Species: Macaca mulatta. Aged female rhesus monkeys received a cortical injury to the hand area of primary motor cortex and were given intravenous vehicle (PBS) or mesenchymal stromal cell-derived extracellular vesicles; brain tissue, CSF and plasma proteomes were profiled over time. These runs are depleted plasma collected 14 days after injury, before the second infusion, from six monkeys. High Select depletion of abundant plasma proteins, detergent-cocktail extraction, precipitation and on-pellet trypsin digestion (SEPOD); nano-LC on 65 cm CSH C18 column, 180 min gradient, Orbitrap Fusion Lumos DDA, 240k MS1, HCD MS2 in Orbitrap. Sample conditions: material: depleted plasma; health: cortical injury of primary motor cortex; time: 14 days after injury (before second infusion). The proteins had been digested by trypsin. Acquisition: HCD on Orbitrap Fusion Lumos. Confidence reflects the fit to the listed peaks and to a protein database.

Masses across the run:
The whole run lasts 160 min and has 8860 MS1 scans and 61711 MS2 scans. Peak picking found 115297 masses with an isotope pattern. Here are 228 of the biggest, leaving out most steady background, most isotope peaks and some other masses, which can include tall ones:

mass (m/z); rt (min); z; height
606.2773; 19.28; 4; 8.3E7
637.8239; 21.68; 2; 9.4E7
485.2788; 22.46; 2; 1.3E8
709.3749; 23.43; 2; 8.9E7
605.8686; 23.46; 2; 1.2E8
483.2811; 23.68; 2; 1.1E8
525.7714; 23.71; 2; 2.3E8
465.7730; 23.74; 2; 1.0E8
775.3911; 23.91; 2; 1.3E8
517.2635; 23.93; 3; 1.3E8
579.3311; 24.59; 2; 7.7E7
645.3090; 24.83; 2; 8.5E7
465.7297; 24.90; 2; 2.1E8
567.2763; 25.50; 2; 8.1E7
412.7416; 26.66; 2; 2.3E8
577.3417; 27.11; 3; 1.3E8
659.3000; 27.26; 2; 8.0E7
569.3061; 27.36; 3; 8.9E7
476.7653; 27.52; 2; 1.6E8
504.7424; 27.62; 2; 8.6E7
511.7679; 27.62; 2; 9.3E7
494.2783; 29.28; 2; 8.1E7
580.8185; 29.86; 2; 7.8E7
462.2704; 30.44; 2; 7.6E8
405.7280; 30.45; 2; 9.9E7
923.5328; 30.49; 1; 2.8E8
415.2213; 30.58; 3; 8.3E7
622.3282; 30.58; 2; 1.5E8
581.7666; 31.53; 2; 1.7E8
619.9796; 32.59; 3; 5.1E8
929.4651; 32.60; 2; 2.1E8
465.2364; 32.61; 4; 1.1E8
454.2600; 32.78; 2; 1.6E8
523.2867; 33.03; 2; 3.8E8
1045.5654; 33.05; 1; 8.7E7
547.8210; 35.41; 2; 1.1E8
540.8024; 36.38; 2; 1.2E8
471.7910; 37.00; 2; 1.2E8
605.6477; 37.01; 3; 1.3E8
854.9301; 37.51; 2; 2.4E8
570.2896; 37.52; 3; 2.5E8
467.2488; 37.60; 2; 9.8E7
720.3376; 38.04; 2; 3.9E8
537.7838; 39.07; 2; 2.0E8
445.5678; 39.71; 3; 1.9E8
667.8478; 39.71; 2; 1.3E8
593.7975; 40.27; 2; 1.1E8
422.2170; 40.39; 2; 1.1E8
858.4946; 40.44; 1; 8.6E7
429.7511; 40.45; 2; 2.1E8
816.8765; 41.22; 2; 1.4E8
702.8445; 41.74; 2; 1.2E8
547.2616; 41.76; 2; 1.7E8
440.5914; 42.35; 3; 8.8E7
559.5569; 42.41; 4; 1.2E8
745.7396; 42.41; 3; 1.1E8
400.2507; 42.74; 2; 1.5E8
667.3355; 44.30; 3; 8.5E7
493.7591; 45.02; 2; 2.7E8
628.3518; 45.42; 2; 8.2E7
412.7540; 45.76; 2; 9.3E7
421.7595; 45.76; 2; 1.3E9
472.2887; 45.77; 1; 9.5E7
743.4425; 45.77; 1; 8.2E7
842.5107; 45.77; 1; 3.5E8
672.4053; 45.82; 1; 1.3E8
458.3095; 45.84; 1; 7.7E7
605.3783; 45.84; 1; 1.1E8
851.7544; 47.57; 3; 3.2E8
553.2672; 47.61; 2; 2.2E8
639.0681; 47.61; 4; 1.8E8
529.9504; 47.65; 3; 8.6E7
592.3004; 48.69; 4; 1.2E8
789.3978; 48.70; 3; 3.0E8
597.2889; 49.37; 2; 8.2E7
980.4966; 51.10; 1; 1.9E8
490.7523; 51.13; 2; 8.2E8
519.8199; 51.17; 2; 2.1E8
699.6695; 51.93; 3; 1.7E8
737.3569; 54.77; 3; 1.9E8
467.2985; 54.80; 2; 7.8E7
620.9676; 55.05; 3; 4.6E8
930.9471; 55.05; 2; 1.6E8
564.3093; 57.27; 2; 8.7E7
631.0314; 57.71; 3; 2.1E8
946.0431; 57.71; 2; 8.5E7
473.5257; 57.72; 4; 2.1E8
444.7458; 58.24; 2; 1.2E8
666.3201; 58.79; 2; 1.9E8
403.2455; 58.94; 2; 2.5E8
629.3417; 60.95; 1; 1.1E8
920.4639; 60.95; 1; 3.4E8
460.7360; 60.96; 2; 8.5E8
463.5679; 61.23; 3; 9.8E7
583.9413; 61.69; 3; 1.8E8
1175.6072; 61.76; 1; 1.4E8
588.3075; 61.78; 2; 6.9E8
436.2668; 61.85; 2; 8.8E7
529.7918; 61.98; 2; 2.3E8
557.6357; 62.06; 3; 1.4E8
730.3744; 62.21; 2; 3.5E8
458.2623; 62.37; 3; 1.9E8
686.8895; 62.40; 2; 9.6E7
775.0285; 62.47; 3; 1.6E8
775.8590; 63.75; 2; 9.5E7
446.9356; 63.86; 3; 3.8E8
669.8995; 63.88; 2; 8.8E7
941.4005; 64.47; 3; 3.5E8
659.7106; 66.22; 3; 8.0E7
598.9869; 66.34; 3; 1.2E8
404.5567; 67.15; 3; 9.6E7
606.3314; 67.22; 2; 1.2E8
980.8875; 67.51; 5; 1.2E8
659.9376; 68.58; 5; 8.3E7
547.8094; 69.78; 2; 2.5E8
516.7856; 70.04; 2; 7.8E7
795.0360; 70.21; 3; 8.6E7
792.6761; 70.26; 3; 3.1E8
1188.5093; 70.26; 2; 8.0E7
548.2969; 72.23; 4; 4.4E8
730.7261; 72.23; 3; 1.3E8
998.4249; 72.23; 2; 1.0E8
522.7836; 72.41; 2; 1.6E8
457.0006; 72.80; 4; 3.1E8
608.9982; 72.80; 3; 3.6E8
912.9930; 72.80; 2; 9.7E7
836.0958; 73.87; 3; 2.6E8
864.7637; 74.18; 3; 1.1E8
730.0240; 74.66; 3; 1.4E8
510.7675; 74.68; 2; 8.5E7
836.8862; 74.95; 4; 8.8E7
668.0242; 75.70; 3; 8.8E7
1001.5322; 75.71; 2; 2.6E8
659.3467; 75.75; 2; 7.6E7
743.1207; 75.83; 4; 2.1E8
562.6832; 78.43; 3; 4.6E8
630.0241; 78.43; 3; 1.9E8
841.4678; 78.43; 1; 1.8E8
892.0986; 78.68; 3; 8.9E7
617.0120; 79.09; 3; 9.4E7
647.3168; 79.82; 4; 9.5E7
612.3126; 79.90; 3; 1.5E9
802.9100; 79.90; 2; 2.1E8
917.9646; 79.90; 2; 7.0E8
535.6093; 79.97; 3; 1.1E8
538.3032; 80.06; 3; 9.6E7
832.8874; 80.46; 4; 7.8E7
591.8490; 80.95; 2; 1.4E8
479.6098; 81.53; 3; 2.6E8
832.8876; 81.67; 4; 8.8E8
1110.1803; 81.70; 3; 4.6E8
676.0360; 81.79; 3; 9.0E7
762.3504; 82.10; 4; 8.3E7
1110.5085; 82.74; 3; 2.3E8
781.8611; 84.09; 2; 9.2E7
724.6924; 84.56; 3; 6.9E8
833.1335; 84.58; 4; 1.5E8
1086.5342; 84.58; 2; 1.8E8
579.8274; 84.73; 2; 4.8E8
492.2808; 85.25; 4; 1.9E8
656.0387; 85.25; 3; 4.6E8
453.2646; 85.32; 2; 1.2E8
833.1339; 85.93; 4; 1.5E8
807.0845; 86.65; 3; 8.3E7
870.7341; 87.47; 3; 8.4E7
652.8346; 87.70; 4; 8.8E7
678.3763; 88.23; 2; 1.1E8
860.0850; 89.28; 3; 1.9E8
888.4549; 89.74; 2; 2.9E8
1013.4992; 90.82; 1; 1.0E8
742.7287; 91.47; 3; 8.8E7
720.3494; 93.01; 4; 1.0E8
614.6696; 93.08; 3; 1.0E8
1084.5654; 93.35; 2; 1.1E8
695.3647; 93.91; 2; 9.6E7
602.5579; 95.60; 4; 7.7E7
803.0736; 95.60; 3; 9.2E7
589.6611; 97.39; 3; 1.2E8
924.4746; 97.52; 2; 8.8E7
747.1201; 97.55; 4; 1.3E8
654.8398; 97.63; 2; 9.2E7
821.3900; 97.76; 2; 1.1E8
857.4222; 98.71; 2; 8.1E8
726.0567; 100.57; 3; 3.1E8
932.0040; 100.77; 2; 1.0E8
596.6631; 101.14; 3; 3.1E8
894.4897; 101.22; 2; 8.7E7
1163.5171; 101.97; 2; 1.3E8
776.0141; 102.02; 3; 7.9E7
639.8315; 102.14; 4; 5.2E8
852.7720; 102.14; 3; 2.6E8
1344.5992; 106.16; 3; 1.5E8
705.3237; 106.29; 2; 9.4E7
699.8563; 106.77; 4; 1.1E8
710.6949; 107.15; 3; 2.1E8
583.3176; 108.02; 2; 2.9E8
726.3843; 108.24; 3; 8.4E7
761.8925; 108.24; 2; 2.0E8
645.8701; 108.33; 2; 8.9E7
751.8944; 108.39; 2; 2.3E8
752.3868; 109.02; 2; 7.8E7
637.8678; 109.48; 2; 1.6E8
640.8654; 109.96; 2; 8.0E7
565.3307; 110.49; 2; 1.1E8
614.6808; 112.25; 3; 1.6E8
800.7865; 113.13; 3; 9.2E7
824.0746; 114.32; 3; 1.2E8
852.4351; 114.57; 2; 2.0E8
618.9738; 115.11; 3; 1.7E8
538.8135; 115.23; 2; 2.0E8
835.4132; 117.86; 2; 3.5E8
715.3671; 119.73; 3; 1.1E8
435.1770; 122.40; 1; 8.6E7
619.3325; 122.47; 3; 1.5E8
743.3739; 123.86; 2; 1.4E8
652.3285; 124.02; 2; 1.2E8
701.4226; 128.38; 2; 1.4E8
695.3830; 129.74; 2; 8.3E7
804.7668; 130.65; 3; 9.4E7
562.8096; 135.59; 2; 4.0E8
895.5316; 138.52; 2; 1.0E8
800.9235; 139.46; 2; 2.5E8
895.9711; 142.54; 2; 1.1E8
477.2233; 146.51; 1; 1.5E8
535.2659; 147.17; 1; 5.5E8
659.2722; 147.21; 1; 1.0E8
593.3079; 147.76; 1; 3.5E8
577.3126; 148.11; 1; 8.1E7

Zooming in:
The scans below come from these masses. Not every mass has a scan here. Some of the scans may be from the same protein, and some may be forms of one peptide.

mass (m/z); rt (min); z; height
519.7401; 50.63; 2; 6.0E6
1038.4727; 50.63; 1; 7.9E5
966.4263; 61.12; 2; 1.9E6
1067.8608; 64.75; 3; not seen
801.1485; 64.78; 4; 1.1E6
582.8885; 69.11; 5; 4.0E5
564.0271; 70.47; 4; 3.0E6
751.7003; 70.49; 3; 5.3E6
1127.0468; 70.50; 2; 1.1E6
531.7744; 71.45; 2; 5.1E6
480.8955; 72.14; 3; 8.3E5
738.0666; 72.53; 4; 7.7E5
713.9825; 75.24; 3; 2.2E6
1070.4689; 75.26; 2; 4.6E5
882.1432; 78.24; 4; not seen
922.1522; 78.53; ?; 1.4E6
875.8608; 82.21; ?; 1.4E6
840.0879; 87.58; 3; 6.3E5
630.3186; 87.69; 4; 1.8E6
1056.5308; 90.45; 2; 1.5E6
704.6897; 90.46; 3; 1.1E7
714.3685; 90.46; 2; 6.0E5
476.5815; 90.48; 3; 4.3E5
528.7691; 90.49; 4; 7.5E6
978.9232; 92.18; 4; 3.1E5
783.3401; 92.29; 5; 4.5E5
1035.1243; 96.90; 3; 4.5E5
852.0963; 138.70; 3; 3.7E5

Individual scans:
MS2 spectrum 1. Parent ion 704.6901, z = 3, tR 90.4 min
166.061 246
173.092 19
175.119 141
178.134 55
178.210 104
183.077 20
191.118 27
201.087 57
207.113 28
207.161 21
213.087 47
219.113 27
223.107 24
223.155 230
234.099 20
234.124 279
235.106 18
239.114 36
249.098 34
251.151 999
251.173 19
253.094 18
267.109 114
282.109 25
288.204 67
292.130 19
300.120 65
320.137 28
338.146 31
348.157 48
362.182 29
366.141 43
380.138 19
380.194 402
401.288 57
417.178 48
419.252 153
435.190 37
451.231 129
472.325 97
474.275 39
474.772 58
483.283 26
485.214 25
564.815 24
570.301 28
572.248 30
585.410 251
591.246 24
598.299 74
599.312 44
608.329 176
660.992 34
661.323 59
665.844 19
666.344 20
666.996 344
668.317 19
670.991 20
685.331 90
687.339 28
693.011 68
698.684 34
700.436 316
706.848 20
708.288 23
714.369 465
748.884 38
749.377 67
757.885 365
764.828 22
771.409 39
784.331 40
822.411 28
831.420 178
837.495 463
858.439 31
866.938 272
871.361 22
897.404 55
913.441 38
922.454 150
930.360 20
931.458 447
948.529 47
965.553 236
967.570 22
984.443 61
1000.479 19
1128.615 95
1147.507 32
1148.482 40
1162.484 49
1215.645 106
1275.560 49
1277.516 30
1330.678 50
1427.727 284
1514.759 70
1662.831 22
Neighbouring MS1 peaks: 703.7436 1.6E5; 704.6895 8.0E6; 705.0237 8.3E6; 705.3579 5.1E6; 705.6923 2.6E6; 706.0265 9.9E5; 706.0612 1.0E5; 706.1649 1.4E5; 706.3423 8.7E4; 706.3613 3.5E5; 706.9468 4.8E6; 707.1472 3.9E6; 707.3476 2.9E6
Shortlist:
  LHEAFSPDSYQHDLALLR	high
Protein: Coagulation factor XII (F12, F7FY72)
Peak identities: [(173.092, "int EA-CO"), (175.119, "y1"), (183.077, "int EA-H2O"), (191.118, "int AF-CO"), (201.087, "int EA"), (207.113, "int FS-CO"), (213.087, "int PD"), (219.113, "int AF"), (223.155, "a2"), (235.106, "int FS"), (239.114, "int HE-CO"), (249.098, "int HE-H2O"), (251.151, "b2"), (253.094, "int HD"), (267.109, "int HE"), (282.109, "int SPD-H2O"), (288.204, "y2"), (292.130, "int YQ"), (300.120, "int SPD"), (320.137, "int HEA-H2O"), (338.146, "int HEA"), (348.157, "int EAF"), (362.182, "b3-H2O"), (380.194, "b3"), (401.288, "y3"), (419.252, "y7^2"), (435.190, "int EAFS"), (451.231, "b4"), (472.325, "y4"), (474.275, "y8-H2O^2"), (474.772, "y8-NH3^2"), (483.283, "y8^2"), (485.214, "int HEAF"), (564.815, "y9^2"), (570.301, "a5"), (585.410, "y5"), (591.246, "int PDSYQ"), (598.299, "b5"), (608.329, "y10^2"), (665.844, "y11^2"), (666.344, "y11^2+i"), (666.996, "y17^3"), (685.331, "b6"), (698.684, "prec-H2O^3"), (700.436, "y6"), (714.369, "y12^2"), (748.884, "y13-H2O^2"), (749.377, "y13-NH3^2"), (757.885, "y13^2"), (822.411, "y14-H2O^2"), (831.420, "y14^2"), (837.495, "y7"), (866.938, "y15^2"), (897.404, "b8"), (922.454, "y16-H2O^2"), (931.458, "y16^2"), (948.529, "y8-NH3"), (965.553, "y8"), (984.443, "b9"), (1128.615, "y9"), (1147.507, "b10"), (1215.645, "y10"), (1275.560, "b11"), (1330.678, "y11"), (1427.727, "y12"), (1514.759, "y13")]

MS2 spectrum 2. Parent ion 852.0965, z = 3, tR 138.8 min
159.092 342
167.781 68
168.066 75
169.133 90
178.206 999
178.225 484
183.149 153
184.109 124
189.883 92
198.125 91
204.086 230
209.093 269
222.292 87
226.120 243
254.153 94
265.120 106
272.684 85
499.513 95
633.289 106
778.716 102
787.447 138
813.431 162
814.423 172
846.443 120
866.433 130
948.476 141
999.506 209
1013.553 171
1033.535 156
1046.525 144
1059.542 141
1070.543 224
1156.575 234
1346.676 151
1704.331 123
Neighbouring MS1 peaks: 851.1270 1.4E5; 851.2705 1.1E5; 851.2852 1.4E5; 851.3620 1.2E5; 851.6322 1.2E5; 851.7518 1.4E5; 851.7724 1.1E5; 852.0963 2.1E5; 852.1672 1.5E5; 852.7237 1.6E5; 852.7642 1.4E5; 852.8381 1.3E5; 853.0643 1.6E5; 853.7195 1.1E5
Shortlist:
  NKPGVYTDVAYYLAWIREHTAS	fairly high
Protein: Coagulation factor XII (F12, F7FY72)
Peak identities: [(159.092, "imm(W)"), (226.120, "b2-NH3"), (254.153, "int PGV"), (633.289, "int PGVYTD"), (813.431, "y7"), (948.476, "y16^2"), (999.506, "y8"), (1070.543, "y9"), (1156.575, "y20^2"), (1346.676, "y11")]

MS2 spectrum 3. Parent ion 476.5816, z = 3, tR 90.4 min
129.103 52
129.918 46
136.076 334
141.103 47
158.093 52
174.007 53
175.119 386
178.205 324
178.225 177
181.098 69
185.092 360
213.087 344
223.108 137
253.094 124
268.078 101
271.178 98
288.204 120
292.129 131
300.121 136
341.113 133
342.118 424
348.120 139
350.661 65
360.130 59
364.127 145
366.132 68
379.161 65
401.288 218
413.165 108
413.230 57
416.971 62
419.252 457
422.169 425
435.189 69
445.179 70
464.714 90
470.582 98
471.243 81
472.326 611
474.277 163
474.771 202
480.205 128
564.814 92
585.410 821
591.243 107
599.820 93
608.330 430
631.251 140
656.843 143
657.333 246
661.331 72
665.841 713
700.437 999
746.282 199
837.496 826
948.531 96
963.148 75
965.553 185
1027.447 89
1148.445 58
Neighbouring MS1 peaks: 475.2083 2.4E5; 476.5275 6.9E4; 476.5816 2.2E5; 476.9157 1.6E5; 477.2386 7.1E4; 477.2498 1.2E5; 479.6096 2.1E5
Compared with scan 1, this peptide measures about 684.33 Da lighter. The two peak together, so the shorter may have broken off the longer in the ion source. Recurring here: that scan's y5, y6, y7, y7^2, y8, y9^2, y10^2 and y11^2. Shifted by that mass: scan 1's b9 to 300.121 (b3 here), b11 to 591.243 (b5 here).
Shortlist:
  PDSYQHDLALLR	high
Protein: Coagulation factor XII (F12, F7FY72)
Peak identities: [(136.076, "imm(Y)"), (158.093, "y1-NH3"), (175.119, "y1"), (185.092, "a2"), (213.087, "b2"), (253.094, "int HD"), (271.178, "y2-NH3"), (288.204, "y2"), (292.129, "int YQ"), (300.121, "b3"), (348.120, "int DSY-H2O"), (366.132, "int DSY"), (379.161, "int SYQ"), (401.288, "y3"), (413.165, "b7-H2O^2"), (419.252, "y7^2"), (422.169, "b7^2"), (470.582, "prec-H2O^3"), (472.326, "y4"), (474.277, "y8-H2O^2"), (474.771, "y8-NH3^2"), (564.814, "y9^2"), (585.410, "y5"), (591.243, "b5"), (599.820, "y10-NH3^2"), (608.330, "y10^2"), (656.843, "y11-H2O^2"), (657.333, "y11-NH3^2"), (665.841, "y11^2"), (700.437, "y6"), (837.496, "y7"), (948.531, "y8-NH3"), (965.553, "y8"), (1027.447, "b9")]

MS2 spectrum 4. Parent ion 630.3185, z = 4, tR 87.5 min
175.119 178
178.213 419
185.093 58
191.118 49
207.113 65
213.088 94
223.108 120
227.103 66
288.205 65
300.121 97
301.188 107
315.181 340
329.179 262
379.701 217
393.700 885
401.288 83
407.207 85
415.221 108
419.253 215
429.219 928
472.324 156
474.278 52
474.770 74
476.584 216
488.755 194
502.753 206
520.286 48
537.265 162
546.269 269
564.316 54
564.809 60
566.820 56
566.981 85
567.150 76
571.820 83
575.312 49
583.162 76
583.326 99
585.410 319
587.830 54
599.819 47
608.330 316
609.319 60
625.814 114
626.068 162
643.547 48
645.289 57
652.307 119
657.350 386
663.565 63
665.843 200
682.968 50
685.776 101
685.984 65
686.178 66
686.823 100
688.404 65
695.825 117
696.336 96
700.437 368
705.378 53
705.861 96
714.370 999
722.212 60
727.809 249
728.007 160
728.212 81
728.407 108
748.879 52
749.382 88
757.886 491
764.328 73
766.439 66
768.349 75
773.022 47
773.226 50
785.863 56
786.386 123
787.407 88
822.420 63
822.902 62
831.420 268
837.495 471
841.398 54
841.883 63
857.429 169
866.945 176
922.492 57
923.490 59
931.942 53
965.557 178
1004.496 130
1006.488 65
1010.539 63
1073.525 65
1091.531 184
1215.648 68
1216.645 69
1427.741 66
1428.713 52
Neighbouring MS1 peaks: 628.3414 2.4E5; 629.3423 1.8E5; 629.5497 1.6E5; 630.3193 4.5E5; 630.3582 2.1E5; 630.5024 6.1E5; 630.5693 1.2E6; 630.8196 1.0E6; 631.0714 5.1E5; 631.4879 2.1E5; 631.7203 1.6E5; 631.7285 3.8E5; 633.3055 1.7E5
Compared with scan 1, the neutral mass is about 406.20 Da heavier. Recurring here: scan 1's y10, y10^2, y11^2, y12, y12^2, y13^2, y14^2 and y15^2. Shifted by that mass: that scan's b2 to 657.350 (b5 here), b3 to 786.386 (b6 here), b4 to 857.429 (b7 here), b5 to 1004.496 (b8 here), b6 to 1091.531 (b9 here).
Shortlist:
  SYRLHEAFSPDSYQHDLALLR	high
Protein: Coagulation factor XII (F12, F7FY72)
Peak identities: [(175.119, "y1"), (185.093, "int SP"), (213.088, "int PD"), (223.108, "a2"), (288.205, "y2"), (300.121, "int SPD"), (329.179, "b5^2"), (393.700, "b6^2"), (401.288, "y3"), (407.207, "b3"), (419.253, "y7^2"), (429.219, "b7^2"), (472.324, "y4"), (474.278, "y8-H2O^2"), (474.770, "y8-NH3^2"), (476.584, "y12^3"), (502.753, "b8^2"), (520.286, "b4"), (537.265, "b9-H2O^2"), (546.269, "b9^2"), (564.809, "y9^2"), (585.410, "y5"), (599.819, "y10-NH3^2"), (608.330, "y10^2"), (625.814, "prec-H2O^4"), (626.068, "prec-NH3^4"), (645.289, "b16^3"), (652.307, "b11^2"), (657.350, "b5"), (665.843, "y11^2"), (686.823, "b12-H2O^2"), (695.825, "b12^2"), (700.437, "y6"), (705.861, "y12-NH3^2"), (714.370, "y12^2"), (748.879, "y13-H2O^2"), (749.382, "y13-H2O^2+i"), (757.886, "y13^2"), (768.349, "b13-H2O^2"), (786.386, "b6"), (822.420, "y14-H2O^2"), (822.902, "y14-NH3^2"), (831.420, "y14^2"), (837.495, "y7"), (857.429, "b7"), (866.945, "y15^2"), (965.557, "y8"), (1004.496, "b8"), (1073.525, "b9-H2O"), (1091.531, "b9"), (1215.648, "y10"), (1216.645, "y10+i"), (1427.741, "y12")]

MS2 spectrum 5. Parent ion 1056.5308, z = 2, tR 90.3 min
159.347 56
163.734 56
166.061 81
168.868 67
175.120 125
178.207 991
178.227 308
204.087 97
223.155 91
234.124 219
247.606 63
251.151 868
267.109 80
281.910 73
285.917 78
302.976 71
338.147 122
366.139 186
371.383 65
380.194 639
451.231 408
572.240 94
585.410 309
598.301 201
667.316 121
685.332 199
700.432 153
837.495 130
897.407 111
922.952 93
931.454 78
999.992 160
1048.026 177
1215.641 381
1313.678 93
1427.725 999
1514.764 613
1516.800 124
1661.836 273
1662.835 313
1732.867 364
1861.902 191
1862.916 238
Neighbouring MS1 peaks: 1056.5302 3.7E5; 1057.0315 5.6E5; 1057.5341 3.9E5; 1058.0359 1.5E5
The same neutral mass as scan 1, at another charge and at about the same time. Recurring here: that scan's y1, y5, y6, y7, y10, y12, y13 and y16^2.
Shortlist:
  LHEAFSPDSYQHDLALLR	high
Protein: Coagulation factor XII (F12, F7FY72)
Peak identities: [(175.120, "y1"), (223.155, "a2"), (251.151, "b2"), (267.109, "int HE"), (338.147, "int HEA"), (380.194, "b3"), (451.231, "b4"), (585.410, "y5"), (598.301, "b5"), (667.316, "b6-H2O"), (685.332, "b6"), (700.432, "y6"), (837.495, "y7"), (897.407, "b8"), (922.952, "y16-NH3^2"), (931.454, "y16^2"), (999.992, "y17^2"), (1048.026, "prec-NH3^2"), (1215.641, "y10"), (1427.725, "y12"), (1514.764, "y13"), (1661.836, "y14"), (1662.835, "y14+i"), (1732.867, "y15"), (1861.902, "y16"), (1862.916, "y16+i")]

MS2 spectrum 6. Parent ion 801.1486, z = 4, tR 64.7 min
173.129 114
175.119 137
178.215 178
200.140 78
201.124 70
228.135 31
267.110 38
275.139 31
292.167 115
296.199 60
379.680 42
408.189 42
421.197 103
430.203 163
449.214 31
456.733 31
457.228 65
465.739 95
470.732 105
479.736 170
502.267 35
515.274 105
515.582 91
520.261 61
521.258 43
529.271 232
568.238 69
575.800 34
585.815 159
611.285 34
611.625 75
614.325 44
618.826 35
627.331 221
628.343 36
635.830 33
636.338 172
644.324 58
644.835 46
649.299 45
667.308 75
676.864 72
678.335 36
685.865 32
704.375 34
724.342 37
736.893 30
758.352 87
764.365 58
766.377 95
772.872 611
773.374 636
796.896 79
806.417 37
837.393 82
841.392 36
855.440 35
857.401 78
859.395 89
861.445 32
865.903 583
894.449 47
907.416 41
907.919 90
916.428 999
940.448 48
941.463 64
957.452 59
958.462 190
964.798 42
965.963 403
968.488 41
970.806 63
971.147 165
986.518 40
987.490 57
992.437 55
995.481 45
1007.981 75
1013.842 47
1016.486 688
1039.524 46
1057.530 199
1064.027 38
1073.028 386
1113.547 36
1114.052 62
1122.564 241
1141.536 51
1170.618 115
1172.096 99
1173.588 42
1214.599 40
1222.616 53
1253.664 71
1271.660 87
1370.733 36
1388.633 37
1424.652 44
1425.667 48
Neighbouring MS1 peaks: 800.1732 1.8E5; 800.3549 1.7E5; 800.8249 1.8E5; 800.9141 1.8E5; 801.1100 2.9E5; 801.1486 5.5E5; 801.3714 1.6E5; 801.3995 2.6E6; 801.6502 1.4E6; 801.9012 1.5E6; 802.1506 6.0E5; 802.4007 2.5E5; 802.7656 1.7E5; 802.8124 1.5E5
Shortlist:
  YKAEEHTVVLTVTGEPC(+57.02)HFPFQYHRR	high
Protein: Coagulation factor XII (F12, F7FY72)
Peak identities: [(173.129, "int TV-CO"), (175.119, "y1"), (200.140, "int KA"), (201.124, "int TV"), (267.110, "int EH"), (275.139, "b2-NH3"), (292.167, "b2"), (379.680, "b6^2"), (421.197, "b7-H2O^2"), (430.203, "b7^2"), (457.228, "int YHR"), (470.732, "b8-H2O^2"), (479.736, "b8^2"), (502.267, "y7^2"), (515.582, "y11^3"), (520.261, "b9-H2O^2"), (529.271, "b9^2"), (575.800, "y8^2"), (585.815, "b10^2"), (611.285, "y14^3"), (614.325, "y4-NH3"), (627.331, "b11-H2O^2"), (636.338, "b11^2"), (644.324, "y9^2"), (676.864, "b12-H2O^2"), (685.865, "b12^2"), (724.342, "y10^2"), (758.352, "b6"), (764.365, "y11-NH3^2"), (772.872, "y11^2"), (773.374, "y11^2+i"), (796.896, "prec-NH3^4"), (837.393, "y12^2"), (841.392, "b7-H2O"), (857.401, "y13-NH3^2"), (859.395, "b7"), (865.903, "y13^2"), (907.416, "y14-H2O^2"), (907.919, "y14-NH3^2"), (916.428, "y14^2"), (940.448, "b8-H2O"), (957.452, "y15-NH3^2"), (958.462, "b8"), (965.963, "y15^2"), (970.806, "y24^3"), (971.147, "y24^3+i"), (1007.981, "y16-NH3^2"), (1016.486, "y16^2"), (1039.524, "b9-H2O"), (1057.530, "b9"), (1064.027, "y17-H2O^2"), (1073.028, "y17^2"), (1113.547, "y18-H2O^2"), (1114.052, "y18-NH3^2"), (1122.564, "y18^2"), (1170.618, "b10"), (1172.096, "y19^2"), (1222.616, "y20^2"), (1253.664, "b11-H2O"), (1271.660, "b11"), (1370.733, "b12")]

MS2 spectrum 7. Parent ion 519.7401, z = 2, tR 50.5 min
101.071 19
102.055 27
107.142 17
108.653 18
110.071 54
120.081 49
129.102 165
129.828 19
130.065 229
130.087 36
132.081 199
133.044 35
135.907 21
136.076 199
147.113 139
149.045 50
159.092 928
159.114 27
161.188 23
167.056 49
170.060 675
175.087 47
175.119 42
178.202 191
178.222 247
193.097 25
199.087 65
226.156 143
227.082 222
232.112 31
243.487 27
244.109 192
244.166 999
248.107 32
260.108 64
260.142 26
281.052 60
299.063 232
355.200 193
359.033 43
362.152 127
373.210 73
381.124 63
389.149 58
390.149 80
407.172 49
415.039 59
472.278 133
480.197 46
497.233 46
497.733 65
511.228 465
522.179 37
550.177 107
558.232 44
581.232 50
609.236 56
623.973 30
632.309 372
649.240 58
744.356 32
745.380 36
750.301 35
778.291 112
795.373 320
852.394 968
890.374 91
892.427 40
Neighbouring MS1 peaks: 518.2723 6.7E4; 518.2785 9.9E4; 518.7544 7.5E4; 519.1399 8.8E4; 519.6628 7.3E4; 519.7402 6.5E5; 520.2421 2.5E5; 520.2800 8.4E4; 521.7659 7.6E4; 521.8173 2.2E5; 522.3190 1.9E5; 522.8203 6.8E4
Shortlist:
  WGYC(+57.02)VEPK	high
Protein: Coagulation factor XII (F12, F7FY72)
Peak identities: [(102.055, "imm(E)"), (129.102, "y1-H2O"), (130.087, "y1-NH3"), (133.044, "imm(C(cam))"), (136.076, "imm(Y)"), (147.113, "y1"), (159.092, "imm(W)"), (226.156, "y2-H2O"), (232.112, "int C(+57.02)V-CO"), (244.109, "b2"), (244.166, "y2"), (260.108, "int C(+57.02)V"), (355.200, "y3-H2O"), (373.210, "y3"), (381.124, "int GYC(+57.02)"), (389.149, "int C(+57.02)VE"), (407.172, "b3"), (472.278, "y4"), (511.228, "prec-NH3^2"), (632.309, "y5"), (795.373, "y6"), (852.394, "y7")]

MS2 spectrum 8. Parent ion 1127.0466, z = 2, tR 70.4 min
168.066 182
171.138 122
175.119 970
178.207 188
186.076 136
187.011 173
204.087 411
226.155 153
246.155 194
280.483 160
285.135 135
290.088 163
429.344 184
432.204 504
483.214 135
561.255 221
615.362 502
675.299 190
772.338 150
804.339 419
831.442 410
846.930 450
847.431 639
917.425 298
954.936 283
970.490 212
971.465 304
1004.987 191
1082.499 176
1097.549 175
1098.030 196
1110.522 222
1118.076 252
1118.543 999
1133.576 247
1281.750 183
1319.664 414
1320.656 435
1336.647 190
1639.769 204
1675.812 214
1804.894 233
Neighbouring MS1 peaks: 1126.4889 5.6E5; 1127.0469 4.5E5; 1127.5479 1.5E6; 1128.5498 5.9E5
Shortlist:
  FFHENEIWYRSEQAAVAR	high
Protein: Coagulation factor XII (F12, F7FY72)
Peak identities: [(175.119, "y1"), (246.155, "y2"), (285.135, "int FH"), (432.204, "b3"), (561.255, "b4"), (615.362, "y6"), (675.299, "b5"), (804.339, "b6"), (831.442, "y8"), (846.930, "y14^2"), (847.431, "y14^2+i"), (917.425, "b7"), (954.936, "b15^2"), (970.490, "y9-NH3"), (971.465, "y16-NH3^2"), (1118.543, "prec-NH3^2"), (1133.576, "y10-NH3"), (1319.664, "y11-NH3"), (1320.656, "y11-NH3+i"), (1675.812, "y14-NH3"), (1804.894, "y15-NH3")]

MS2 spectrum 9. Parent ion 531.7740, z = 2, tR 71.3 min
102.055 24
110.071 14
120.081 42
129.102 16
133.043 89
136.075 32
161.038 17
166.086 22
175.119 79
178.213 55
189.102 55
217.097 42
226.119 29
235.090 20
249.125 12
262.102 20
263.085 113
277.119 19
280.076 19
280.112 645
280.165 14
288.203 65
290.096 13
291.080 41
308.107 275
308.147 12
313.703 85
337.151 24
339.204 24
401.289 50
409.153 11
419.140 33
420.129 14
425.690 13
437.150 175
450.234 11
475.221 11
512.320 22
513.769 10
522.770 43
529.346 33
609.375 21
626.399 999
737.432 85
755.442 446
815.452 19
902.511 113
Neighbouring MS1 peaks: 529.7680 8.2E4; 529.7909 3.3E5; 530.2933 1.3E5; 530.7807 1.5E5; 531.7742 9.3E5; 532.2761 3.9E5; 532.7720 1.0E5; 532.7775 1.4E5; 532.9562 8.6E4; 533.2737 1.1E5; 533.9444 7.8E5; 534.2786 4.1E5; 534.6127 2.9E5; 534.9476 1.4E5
Shortlist:
  C(+57.02)FEPQLLR	high
Protein: Coagulation factor XII (F12, F7FY72)
Peak identities: [(102.055, "imm(E)"), (120.081, "imm(F)"), (133.043, "a1"), (175.119, "y1"), (226.119, "int PQ"), (249.125, "int FE-CO"), (277.119, "int FE"), (280.112, "a2"), (288.203, "y2"), (290.096, "b2-H2O"), (308.107, "b2"), (313.703, "y5^2"), (339.204, "int PQL"), (401.289, "y3"), (409.153, "a3"), (419.140, "b3-H2O"), (437.150, "b3"), (512.320, "y4-NH3"), (522.770, "prec-H2O^2"), (529.346, "y4"), (609.375, "y5-NH3"), (626.399, "y5"), (737.432, "y6-H2O"), (755.442, "y6"), (902.511, "y7")]

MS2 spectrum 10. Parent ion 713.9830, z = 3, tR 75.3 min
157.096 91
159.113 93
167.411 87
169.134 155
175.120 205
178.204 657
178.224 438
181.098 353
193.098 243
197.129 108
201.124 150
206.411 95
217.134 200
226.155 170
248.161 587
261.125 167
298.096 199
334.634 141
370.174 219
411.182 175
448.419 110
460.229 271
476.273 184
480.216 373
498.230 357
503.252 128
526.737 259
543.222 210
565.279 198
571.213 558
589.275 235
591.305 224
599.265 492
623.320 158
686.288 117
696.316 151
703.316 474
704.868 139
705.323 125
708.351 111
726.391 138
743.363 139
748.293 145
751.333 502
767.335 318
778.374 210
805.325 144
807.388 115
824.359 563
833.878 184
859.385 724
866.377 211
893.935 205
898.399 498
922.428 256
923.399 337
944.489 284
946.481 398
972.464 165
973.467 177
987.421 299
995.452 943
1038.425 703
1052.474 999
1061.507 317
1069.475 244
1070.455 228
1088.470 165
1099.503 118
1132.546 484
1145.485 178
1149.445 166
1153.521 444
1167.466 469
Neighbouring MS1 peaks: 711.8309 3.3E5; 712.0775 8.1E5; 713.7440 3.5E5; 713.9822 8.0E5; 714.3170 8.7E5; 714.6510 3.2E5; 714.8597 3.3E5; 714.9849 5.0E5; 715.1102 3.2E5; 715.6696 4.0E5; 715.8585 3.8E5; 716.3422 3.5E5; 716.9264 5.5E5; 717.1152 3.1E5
Shortlist:
  LC(+57.02)HC(+57.02)PVGYTGPFC(+57.02)DLDTK	high
Protein: Coagulation factor XII (F12, F7FY72)
Peak identities: [(248.161, "y2"), (334.634, "b5^2"), (411.182, "b3"), (476.273, "y4"), (498.230, "y8^2"), (526.737, "y9^2"), (543.222, "a4"), (571.213, "b4"), (591.305, "y5"), (751.333, "y6"), (767.335, "b6"), (824.359, "b7"), (898.399, "y7"), (987.421, "b8"), (995.452, "y8"), (1052.474, "y9"), (1070.455, "b9-H2O"), (1088.470, "b9"), (1145.485, "b10"), (1153.521, "y10")]

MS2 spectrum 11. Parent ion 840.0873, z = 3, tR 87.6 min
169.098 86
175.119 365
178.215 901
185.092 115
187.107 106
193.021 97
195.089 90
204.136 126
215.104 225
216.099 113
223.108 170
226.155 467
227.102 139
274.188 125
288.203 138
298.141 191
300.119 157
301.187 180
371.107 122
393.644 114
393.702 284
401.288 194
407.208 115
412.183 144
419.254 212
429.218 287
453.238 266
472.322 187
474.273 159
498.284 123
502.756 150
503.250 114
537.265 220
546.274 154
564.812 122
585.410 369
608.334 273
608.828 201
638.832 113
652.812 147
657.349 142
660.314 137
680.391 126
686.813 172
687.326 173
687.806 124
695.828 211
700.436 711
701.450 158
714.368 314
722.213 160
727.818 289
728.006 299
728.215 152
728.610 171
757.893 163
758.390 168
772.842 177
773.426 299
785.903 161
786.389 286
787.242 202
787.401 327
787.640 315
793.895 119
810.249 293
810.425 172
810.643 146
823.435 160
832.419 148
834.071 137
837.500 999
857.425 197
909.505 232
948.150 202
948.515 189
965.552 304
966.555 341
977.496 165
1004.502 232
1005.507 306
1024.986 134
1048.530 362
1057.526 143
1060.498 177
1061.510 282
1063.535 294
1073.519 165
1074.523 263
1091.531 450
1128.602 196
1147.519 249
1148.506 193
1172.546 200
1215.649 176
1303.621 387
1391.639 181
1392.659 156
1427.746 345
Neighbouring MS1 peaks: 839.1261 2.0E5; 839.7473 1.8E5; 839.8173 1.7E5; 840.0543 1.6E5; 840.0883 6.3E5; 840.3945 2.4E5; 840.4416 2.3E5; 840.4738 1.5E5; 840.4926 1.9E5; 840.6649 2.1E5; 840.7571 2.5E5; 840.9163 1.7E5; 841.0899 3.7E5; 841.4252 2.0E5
The same neutral mass as scan 4, at another charge and at about the same time. The peaks in common include that scan's y7^2, y8, y9^2, y10, y10^2, y12, y12^2 and y13^2.
Shortlist:
  SYRLHEAFSPDSYQHDLALLR	high
Protein: Coagulation factor XII (F12, F7FY72)
Peak identities: [(175.119, "y1"), (185.092, "int SP"), (223.108, "a2"), (288.203, "y2"), (300.119, "int SPD"), (393.702, "b6^2"), (401.288, "y3"), (407.208, "b3"), (419.254, "y7^2"), (429.218, "b7^2"), (472.322, "y4"), (474.273, "y8-H2O^2"), (502.756, "b8^2"), (537.265, "b9-H2O^2"), (546.274, "b9^2"), (564.812, "y9^2"), (585.410, "y5"), (608.334, "y10^2"), (657.349, "b5"), (686.813, "b12-H2O^2"), (695.828, "b12^2"), (700.436, "y6"), (714.368, "y12^2"), (757.893, "y13^2"), (758.390, "y13^2+i"), (786.389, "b6"), (834.071, "prec-H2O^3"), (837.500, "y7"), (857.425, "b7"), (948.515, "y8-NH3"), (965.552, "y8"), (966.555, "y8+i"), (1004.502, "b8"), (1063.535, "a9"), (1073.519, "b9-H2O"), (1091.531, "b9"), (1128.602, "y9"), (1215.649, "y10"), (1303.621, "b11"), (1427.746, "y12")]

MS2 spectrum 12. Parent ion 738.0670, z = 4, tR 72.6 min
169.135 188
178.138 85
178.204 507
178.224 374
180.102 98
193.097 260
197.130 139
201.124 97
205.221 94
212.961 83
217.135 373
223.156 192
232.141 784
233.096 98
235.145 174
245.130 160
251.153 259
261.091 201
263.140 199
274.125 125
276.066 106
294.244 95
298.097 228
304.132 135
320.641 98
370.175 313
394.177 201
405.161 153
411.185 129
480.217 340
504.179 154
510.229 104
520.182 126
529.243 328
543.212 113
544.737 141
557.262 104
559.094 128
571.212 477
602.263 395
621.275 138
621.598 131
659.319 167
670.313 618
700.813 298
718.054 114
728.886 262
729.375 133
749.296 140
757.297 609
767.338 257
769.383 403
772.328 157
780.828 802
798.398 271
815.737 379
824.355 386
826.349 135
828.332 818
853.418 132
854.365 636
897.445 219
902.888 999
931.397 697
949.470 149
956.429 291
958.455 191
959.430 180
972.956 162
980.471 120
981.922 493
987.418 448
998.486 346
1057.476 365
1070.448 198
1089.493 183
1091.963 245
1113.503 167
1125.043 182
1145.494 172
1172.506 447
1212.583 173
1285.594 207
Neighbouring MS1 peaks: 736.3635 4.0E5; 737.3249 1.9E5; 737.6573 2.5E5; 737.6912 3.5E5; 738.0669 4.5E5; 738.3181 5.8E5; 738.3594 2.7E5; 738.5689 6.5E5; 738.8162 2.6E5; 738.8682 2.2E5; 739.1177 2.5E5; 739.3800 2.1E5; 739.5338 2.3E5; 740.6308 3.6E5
Relative to scan 10, the neutral mass is about 809.31 Da heavier. Shared peaks include scan 10's b3, b4, b6, b7, b8 and b10. Moved by the same mass, divided by the ion's charge: that scan's y2 to 1057.476 (y9 here), y4 to 1285.594 (y11 here), y8^2 to 902.888 (y15^2 here), y9^2 to 931.397 (y16^2 here).
Shortlist:
  LC(+57.02)HC(+57.02)PVGYTGPFC(+57.02)DLDTKASC(+57.02)YDGR	high
Protein: Coagulation factor XII (F12, F7FY72)
Peak identities: [(169.135, "int PV-CO"), (197.130, "int PV"), (217.135, "int PF-CO"), (232.141, "y2"), (245.130, "int PF"), (274.125, "b2"), (276.066, "int C(+57.02)D"), (298.097, "int C(+57.02)H"), (405.161, "int PFC(+57.02)"), (411.185, "b3"), (504.179, "int C(+57.02)DLD"), (510.229, "y4"), (529.243, "y9^2"), (544.737, "b9^2"), (571.212, "b4"), (602.263, "y15^3"), (621.275, "y16^3"), (700.813, "y12^2"), (757.297, "y6"), (767.338, "b6"), (780.828, "y13^2"), (824.355, "b7"), (828.332, "y7"), (854.365, "y14^2"), (902.888, "y15^2"), (931.397, "y16^2"), (956.429, "y8"), (959.430, "a8"), (981.922, "y17^2"), (987.418, "b8"), (1057.476, "y9"), (1070.448, "b9-H2O"), (1091.963, "y19^2"), (1145.494, "b10"), (1172.506, "y10"), (1285.594, "y11")]

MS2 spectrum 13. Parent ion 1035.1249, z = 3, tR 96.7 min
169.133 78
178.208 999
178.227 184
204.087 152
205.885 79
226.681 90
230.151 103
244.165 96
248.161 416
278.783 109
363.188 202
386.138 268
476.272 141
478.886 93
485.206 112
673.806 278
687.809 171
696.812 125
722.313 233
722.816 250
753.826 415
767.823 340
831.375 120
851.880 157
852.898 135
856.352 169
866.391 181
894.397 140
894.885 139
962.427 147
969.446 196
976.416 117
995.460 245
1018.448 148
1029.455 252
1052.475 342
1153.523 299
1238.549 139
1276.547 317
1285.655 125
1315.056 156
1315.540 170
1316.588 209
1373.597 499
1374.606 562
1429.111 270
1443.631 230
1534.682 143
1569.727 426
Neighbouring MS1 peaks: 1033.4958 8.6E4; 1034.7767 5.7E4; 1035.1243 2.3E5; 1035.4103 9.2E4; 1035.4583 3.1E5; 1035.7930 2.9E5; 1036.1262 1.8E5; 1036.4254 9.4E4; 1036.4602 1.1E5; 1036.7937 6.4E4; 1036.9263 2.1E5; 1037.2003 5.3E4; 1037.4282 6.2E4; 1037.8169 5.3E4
Shortlist:
  C(+39.99)LEVEGHRLC(+57.02)HC(+57.02)PVGYTGPFC(+57.02)DLDTK	low
Protein: Coagulation factor XII (F12, F7FY72), if the peptide is right
Peak identities: [(230.151, "y2-H2O"), (248.161, "y2"), (363.188, "y3"), (386.138, "b3"), (476.272, "y4"), (485.206, "b4"), (687.809, "b11^2"), (767.823, "b12^2"), (894.397, "b15^2"), (995.460, "y8"), (1029.455, "prec-NH3^3"), (1052.475, "y9"), (1153.523, "y10"), (1316.588, "y11"), (1373.597, "y12"), (1374.606, "b11"), (1569.727, "y14")]

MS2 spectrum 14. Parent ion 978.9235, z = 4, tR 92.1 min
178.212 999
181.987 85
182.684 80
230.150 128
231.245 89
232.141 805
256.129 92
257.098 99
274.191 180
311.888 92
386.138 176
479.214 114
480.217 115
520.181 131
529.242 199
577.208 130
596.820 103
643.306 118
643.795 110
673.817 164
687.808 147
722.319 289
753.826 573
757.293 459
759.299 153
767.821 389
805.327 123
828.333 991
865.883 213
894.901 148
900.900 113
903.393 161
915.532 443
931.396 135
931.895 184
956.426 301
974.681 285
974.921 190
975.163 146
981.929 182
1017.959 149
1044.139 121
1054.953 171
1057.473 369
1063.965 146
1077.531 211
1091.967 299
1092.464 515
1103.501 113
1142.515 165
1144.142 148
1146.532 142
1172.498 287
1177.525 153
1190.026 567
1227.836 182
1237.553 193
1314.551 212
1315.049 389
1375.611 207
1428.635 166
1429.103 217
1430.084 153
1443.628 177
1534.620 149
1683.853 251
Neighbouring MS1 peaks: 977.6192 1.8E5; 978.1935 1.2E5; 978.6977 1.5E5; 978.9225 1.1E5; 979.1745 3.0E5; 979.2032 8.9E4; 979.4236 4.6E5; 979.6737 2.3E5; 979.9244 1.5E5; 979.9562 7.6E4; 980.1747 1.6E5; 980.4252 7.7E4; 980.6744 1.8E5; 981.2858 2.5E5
Relative to scan 12, this peptide measures about 963.43 Da heavier. Shared peaks include that scan's y7, y8, y9, y9^2, y10, y16^2, y17^2 and y19^2. Moved by the same mass: that scan's b2 to 1237.553 (b10 here), b4 to 1534.620 (b12 here).
Shortlist:
  C(+39.99)LEVEGHRLC(+57.02)HC(+57.02)PVGYTGPFC(+57.02)DLDTKASC(+57.02)YDGR	medium
Protein: Coagulation factor XII (F12, F7FY72), if the peptide is right
Peak identities: [(230.150, "int TK"), (232.141, "y2"), (256.129, "int TGP"), (257.098, "b2"), (386.138, "b3"), (529.242, "y9^2"), (643.306, "y11^2"), (687.808, "b11^2"), (757.293, "y6"), (759.299, "b12-NH3^2"), (767.821, "b12^2"), (828.333, "y7"), (865.883, "b14^2"), (931.396, "y16^2"), (931.895, "y16^2+i"), (956.426, "y8"), (974.681, "prec-NH3^4"), (981.929, "y17^2"), (1054.953, "b18^2"), (1057.473, "y9"), (1077.531, "b9"), (1091.967, "y19^2"), (1092.464, "y19^2+i"), (1103.501, "b19^2"), (1172.498, "y10"), (1190.026, "y21^2"), (1227.836, "b31^3"), (1237.553, "b10"), (1314.551, "b22^2"), (1315.049, "b22^2+i"), (1534.620, "b12")]

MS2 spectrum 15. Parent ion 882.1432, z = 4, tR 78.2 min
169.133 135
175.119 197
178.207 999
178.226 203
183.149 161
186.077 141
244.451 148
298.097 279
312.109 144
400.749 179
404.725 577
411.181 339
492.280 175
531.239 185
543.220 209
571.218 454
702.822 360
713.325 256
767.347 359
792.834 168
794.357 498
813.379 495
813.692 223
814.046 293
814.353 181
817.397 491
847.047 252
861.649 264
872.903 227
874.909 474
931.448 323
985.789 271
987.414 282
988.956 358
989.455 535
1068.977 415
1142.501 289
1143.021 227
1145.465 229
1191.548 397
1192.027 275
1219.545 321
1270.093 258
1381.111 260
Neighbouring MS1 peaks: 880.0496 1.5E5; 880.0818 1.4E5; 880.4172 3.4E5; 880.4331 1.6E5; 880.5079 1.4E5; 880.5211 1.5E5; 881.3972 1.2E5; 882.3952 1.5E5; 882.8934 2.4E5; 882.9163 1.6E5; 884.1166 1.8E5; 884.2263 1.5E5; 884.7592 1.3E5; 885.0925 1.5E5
Relative to scan 12, the neutral mass is about 576.30 Da heavier. The peaks in common include that scan's b3, b4, b6 and b8. Moved by the same mass, divided by the ion's charge: that scan's y9^2 to 817.397 (y14^2 here), y12^2 to 988.956 (y17^2 here), y13^2 to 1068.977 (y18^2 here), y14^2 to 1142.501 (y19^2 here), y15^3 to 794.357 (y20^3 here).
Shortlist:
  LC(+57.02)HC(+57.02)PVGYTGPFC(+57.02)DLDTKASC(+57.02)YDGRGLSYR	high
Protein: Coagulation factor XII (F12, F7FY72)
Peak identities: [(175.119, "y1"), (298.097, "int C(+57.02)H"), (404.725, "y7^2"), (411.181, "b3"), (543.220, "a4"), (571.218, "b4"), (702.822, "y12^2"), (767.347, "b6"), (794.357, "y20^3"), (813.379, "y21^3"), (817.397, "y14^2"), (847.047, "y22^3"), (874.909, "y15^2"), (931.448, "y16^2"), (985.789, "y26^3"), (987.414, "b8"), (988.956, "y17^2"), (989.455, "y17^2+i"), (1068.977, "y18^2"), (1142.501, "y19^2"), (1145.465, "b10"), (1219.545, "y21^2"), (1270.093, "y22^2")]

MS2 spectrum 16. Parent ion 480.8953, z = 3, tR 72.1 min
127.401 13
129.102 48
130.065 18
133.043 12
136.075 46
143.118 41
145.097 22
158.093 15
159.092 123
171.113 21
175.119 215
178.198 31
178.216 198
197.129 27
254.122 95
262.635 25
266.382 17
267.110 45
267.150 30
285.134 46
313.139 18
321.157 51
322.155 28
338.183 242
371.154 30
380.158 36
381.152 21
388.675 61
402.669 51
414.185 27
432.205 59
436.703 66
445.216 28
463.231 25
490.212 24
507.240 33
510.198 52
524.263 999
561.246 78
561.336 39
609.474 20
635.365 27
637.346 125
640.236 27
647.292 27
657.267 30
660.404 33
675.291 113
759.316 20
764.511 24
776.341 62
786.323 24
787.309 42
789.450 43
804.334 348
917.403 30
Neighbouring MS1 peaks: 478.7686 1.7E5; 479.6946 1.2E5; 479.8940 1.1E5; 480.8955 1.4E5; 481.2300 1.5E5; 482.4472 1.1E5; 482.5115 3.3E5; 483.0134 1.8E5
Compared with scan 8, this peptide measures about 812.41 Da lighter. The peaks in common include scan 8's b3, b4, b5, b6 and y1.
Shortlist:
  FFHENEIWYR	high
Protein: Coagulation factor XII (F12, F7FY72)
Peak identities: [(136.075, "imm(Y)"), (158.093, "y1-NH3"), (159.092, "imm(W)"), (175.119, "y1"), (254.122, "y3-NH3^2"), (262.635, "y3^2"), (267.110, "int HE"), (267.150, "a2"), (285.134, "int FH"), (321.157, "y2-NH3"), (338.183, "y2"), (381.152, "int HEN"), (402.669, "b6^2"), (432.205, "b3"), (507.240, "y3-NH3"), (510.198, "int HENE"), (524.263, "y3"), (561.246, "b4"), (637.346, "y4"), (647.292, "a5"), (675.291, "b5"), (776.341, "a6"), (786.323, "b6-H2O"), (787.309, "b6-NH3"), (804.334, "b6")]

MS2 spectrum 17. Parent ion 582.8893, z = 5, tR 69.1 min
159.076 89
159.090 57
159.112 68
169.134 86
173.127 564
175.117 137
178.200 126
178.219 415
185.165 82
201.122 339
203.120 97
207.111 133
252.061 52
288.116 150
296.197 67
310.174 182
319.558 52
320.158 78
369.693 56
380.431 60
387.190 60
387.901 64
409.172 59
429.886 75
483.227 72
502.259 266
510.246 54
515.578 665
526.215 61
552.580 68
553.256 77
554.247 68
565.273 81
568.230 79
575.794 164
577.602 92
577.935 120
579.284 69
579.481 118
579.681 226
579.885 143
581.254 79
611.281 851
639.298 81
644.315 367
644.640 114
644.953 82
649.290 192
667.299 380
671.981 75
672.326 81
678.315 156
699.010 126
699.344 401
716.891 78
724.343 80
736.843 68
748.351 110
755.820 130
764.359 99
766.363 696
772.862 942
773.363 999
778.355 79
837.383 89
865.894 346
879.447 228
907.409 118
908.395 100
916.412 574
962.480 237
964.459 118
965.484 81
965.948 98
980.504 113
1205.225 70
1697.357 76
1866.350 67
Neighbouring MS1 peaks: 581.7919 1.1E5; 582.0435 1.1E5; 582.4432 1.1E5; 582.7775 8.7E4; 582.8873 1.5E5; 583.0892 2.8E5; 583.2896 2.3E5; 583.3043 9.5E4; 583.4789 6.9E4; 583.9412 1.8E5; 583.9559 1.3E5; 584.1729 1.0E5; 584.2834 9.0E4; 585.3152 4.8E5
Compared with scan 6, the neutral mass is about 291.16 Da lighter. Recurring here: that scan's y10^2, y11^2, y11^3, y12^2, y13^2, y14^2, y14^3 and y15^2. Moved by the same mass: scan 6's b7 to 568.230 (b5 here), b8 to 667.299 (b6 here), b9 to 766.363 (b7 here), b10 to 879.447 (b8 here), b11 to 980.504 (b9 here).
Shortlist:
  AEEHTVVLTVTGEPC(+57.02)HFPFQYHRR	high
Protein: Coagulation factor XII (F12, F7FY72)
Peak identities: [(159.076, "int TG"), (173.127, "int TV-CO"), (175.117, "y1"), (201.122, "int TV"), (288.116, "int TGE"), (429.886, "y9^3"), (483.227, "y10^3"), (502.259, "y7^2"), (515.578, "y11^3"), (568.230, "b5"), (575.794, "y8^2"), (577.602, "y13^3"), (577.935, "y13^3+i"), (579.284, "prec-H2O^5"), (579.481, "prec-NH3^5"), (579.681, "prec-NH3^5+i"), (579.885, "prec-NH3^5+2i"), (611.281, "y14^3"), (644.315, "y9^2"), (649.290, "b6-H2O"), (667.299, "b6"), (724.343, "y10^2"), (748.351, "b7-H2O"), (764.359, "y11-NH3^2"), (766.363, "b7"), (772.862, "y11^2"), (773.363, "y11^2+i"), (837.383, "y12^2"), (865.894, "y13^2"), (879.447, "b8"), (907.409, "y14-H2O^2"), (916.412, "y14^2"), (962.480, "b9-H2O"), (965.948, "y15^2"), (980.504, "b9")]

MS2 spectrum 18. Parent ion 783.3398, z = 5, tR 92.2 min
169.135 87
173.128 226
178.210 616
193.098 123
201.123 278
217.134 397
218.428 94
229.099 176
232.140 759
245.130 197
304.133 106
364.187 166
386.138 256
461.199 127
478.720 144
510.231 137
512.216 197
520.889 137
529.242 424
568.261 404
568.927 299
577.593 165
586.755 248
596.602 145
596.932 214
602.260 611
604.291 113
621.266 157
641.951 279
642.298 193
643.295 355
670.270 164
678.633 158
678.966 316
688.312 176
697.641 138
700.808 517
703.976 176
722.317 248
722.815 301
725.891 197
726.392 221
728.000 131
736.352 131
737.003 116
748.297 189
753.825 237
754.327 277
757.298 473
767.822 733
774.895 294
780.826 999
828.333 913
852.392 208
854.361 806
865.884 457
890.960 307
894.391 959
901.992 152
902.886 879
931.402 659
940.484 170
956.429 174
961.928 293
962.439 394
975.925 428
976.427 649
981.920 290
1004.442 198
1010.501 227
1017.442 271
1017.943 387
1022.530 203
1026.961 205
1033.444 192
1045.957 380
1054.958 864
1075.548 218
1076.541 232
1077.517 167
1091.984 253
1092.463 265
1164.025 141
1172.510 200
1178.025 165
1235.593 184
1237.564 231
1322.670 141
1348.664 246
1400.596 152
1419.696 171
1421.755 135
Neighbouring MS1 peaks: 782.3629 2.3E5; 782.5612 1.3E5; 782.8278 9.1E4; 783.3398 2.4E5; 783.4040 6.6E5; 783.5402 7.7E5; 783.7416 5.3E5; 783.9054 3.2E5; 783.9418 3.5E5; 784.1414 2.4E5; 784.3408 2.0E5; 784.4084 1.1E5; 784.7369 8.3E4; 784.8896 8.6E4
Relative to scan 12, the neutral mass is about 963.42 Da heavier. Recurring here: that scan's y12^2, y13^2, y14^2, y15^2, y15^3, y16^2, y16^3 and y17^2. Shifted by that mass: scan 12's b2 to 1237.564 (b10 here).
Shortlist:
  C(+39.99)LEVEGHRLC(+57.02)HC(+57.02)PVGYTGPFC(+57.02)DLDTKASC(+57.02)YDGR	medium
Protein: Coagulation factor XII (F12, F7FY72), if the peptide is right
Peak identities: [(217.134, "int PF-CO"), (229.099, "a2"), (232.140, "y2"), (245.130, "int PF"), (386.138, "b3"), (478.720, "y8^2"), (510.231, "y4"), (512.216, "b12^3"), (520.889, "y13^3"), (529.242, "y9^2"), (577.593, "b14^3"), (586.755, "y10^2"), (596.602, "b15^3"), (596.932, "b15^3+i"), (602.260, "y15^3"), (621.266, "y16^3"), (643.295, "y11^2"), (670.270, "y5"), (700.808, "y12^2"), (748.297, "int PFC(+57.02)DLD"), (757.298, "y6"), (767.822, "b12^2"), (780.826, "y13^2"), (828.333, "y7"), (854.361, "y14^2"), (865.884, "b14^2"), (894.391, "b15^2"), (902.886, "y15^2"), (931.402, "y16^2"), (956.429, "y8"), (975.925, "b16^2"), (976.427, "b16^2+i"), (981.920, "y17^2"), (1017.442, "b17-H2O^2"), (1017.943, "b17-NH3^2"), (1045.957, "b18-H2O^2"), (1054.958, "b18^2"), (1077.517, "b9"), (1172.510, "y10"), (1237.564, "b10"), (1400.596, "y12")]

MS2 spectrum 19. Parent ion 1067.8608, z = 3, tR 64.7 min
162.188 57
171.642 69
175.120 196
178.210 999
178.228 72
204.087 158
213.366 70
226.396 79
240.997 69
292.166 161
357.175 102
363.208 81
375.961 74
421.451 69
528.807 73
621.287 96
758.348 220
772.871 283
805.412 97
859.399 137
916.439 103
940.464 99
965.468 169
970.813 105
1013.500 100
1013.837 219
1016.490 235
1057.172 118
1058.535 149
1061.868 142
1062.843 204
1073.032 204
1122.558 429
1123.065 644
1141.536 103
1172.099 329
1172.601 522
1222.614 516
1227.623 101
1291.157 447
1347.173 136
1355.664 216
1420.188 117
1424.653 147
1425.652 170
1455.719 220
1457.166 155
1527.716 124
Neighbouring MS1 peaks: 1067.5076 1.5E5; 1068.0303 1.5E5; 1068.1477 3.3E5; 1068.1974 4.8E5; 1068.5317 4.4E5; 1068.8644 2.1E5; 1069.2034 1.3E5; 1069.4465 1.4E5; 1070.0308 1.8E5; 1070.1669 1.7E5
The same neutral mass as scan 6, at another charge and at about the same time. Shared peaks include scan 6's y11^2, y14^2, y16^2, y17^2, y18^2, y19^2, y20^2 and y24^3.
Shortlist:
  YKAEEHTVVLTVTGEPC(+57.02)HFPFQYHRR	fairly high
Protein: Coagulation factor XII (F12, F7FY72)
Peak identities: [(175.120, "y1"), (292.166, "b2"), (363.208, "b3"), (621.287, "b5"), (758.348, "b6"), (772.871, "y11^2"), (859.399, "b7"), (916.439, "y14^2"), (940.464, "b8-H2O"), (970.813, "y24^3"), (1016.490, "y16^2"), (1061.868, "prec-H2O^3"), (1073.032, "y17^2"), (1122.558, "y18^2"), (1123.065, "y18^2+i"), (1172.099, "y19^2"), (1172.601, "y19^2+i"), (1222.614, "y20^2"), (1291.157, "y21^2"), (1347.173, "y22-NH3^2"), (1355.664, "y22^2"), (1420.188, "y23^2"), (1455.719, "y24^2"), (1527.716, "y11-NH3")]

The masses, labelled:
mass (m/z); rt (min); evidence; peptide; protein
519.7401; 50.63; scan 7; WGYC(+57.02)VEPK; F12
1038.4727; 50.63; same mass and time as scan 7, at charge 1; WGYC(+57.02)VEPK; F12
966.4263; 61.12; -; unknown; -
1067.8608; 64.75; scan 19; YKAEEHTVVLTVTGEPC(+57.02)HFPFQYHRR; F12
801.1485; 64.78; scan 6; YKAEEHTVVLTVTGEPC(+57.02)HFPFQYHRR; F12
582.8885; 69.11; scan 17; AEEHTVVLTVTGEPC(+57.02)HFPFQYHRR; F12
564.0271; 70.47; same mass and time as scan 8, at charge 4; FFHENEIWYRSEQAAVAR; F12
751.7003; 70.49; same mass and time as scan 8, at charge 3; FFHENEIWYRSEQAAVAR; F12
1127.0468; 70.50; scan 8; FFHENEIWYRSEQAAVAR; F12
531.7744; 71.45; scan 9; C(+57.02)FEPQLLR; F12
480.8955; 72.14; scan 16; FFHENEIWYR; F12
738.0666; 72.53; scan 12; LC(+57.02)HC(+57.02)PVGYTGPFC(+57.02)DLDTKASC(+57.02)YDGR; F12
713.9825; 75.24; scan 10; LC(+57.02)HC(+57.02)PVGYTGPFC(+57.02)DLDTK; F12
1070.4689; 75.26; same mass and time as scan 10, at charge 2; LC(+57.02)HC(+57.02)PVGYTGPFC(+57.02)DLDTK; F12
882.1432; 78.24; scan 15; LC(+57.02)HC(+57.02)PVGYTGPFC(+57.02)DLDTKASC(+57.02)YDGRGLSYR; F12
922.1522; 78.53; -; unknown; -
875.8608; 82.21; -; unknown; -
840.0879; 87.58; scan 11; SYRLHEAFSPDSYQHDLALLR; F12
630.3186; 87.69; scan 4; SYRLHEAFSPDSYQHDLALLR; F12
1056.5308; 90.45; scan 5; LHEAFSPDSYQHDLALLR; F12
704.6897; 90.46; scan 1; LHEAFSPDSYQHDLALLR; F12
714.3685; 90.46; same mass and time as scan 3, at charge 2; PDSYQHDLALLR; F12
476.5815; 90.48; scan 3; PDSYQHDLALLR; F12
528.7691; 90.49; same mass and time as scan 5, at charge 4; LHEAFSPDSYQHDLALLR; F12
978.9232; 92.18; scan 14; C(+39.99)LEVEGHRLC(+57.02)HC(+57.02)PVGYTGPFC(+57.02)DLDTKASC(+57.02)YDGR (uncertain); F12, if the peptide is right
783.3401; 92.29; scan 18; C(+39.99)LEVEGHRLC(+57.02)HC(+57.02)PVGYTGPFC(+57.02)DLDTKASC(+57.02)YDGR (uncertain); F12, if the peptide is right
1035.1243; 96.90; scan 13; C(+39.99)LEVEGHRLC(+57.02)HC(+57.02)PVGYTGPFC(+57.02)DLDTK (only a guess); F12, if the peptide is right
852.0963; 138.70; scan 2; NKPGVYTDVAYYLAWIREHTAS; F12

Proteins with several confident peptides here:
- Scans 1, 2, 3, 4, 5, 6, 7, 8, 9, 10, 11, 12, 15, 16, 17 and 19: 13 peptides of Coagulation factor XII (F12, F7FY72). These scans cover residues 31-56, 85-92, 135-160, 197-226, 446-466 and 594-615 of its 615 residues. Scans 13, 14 and 18 may belong here too.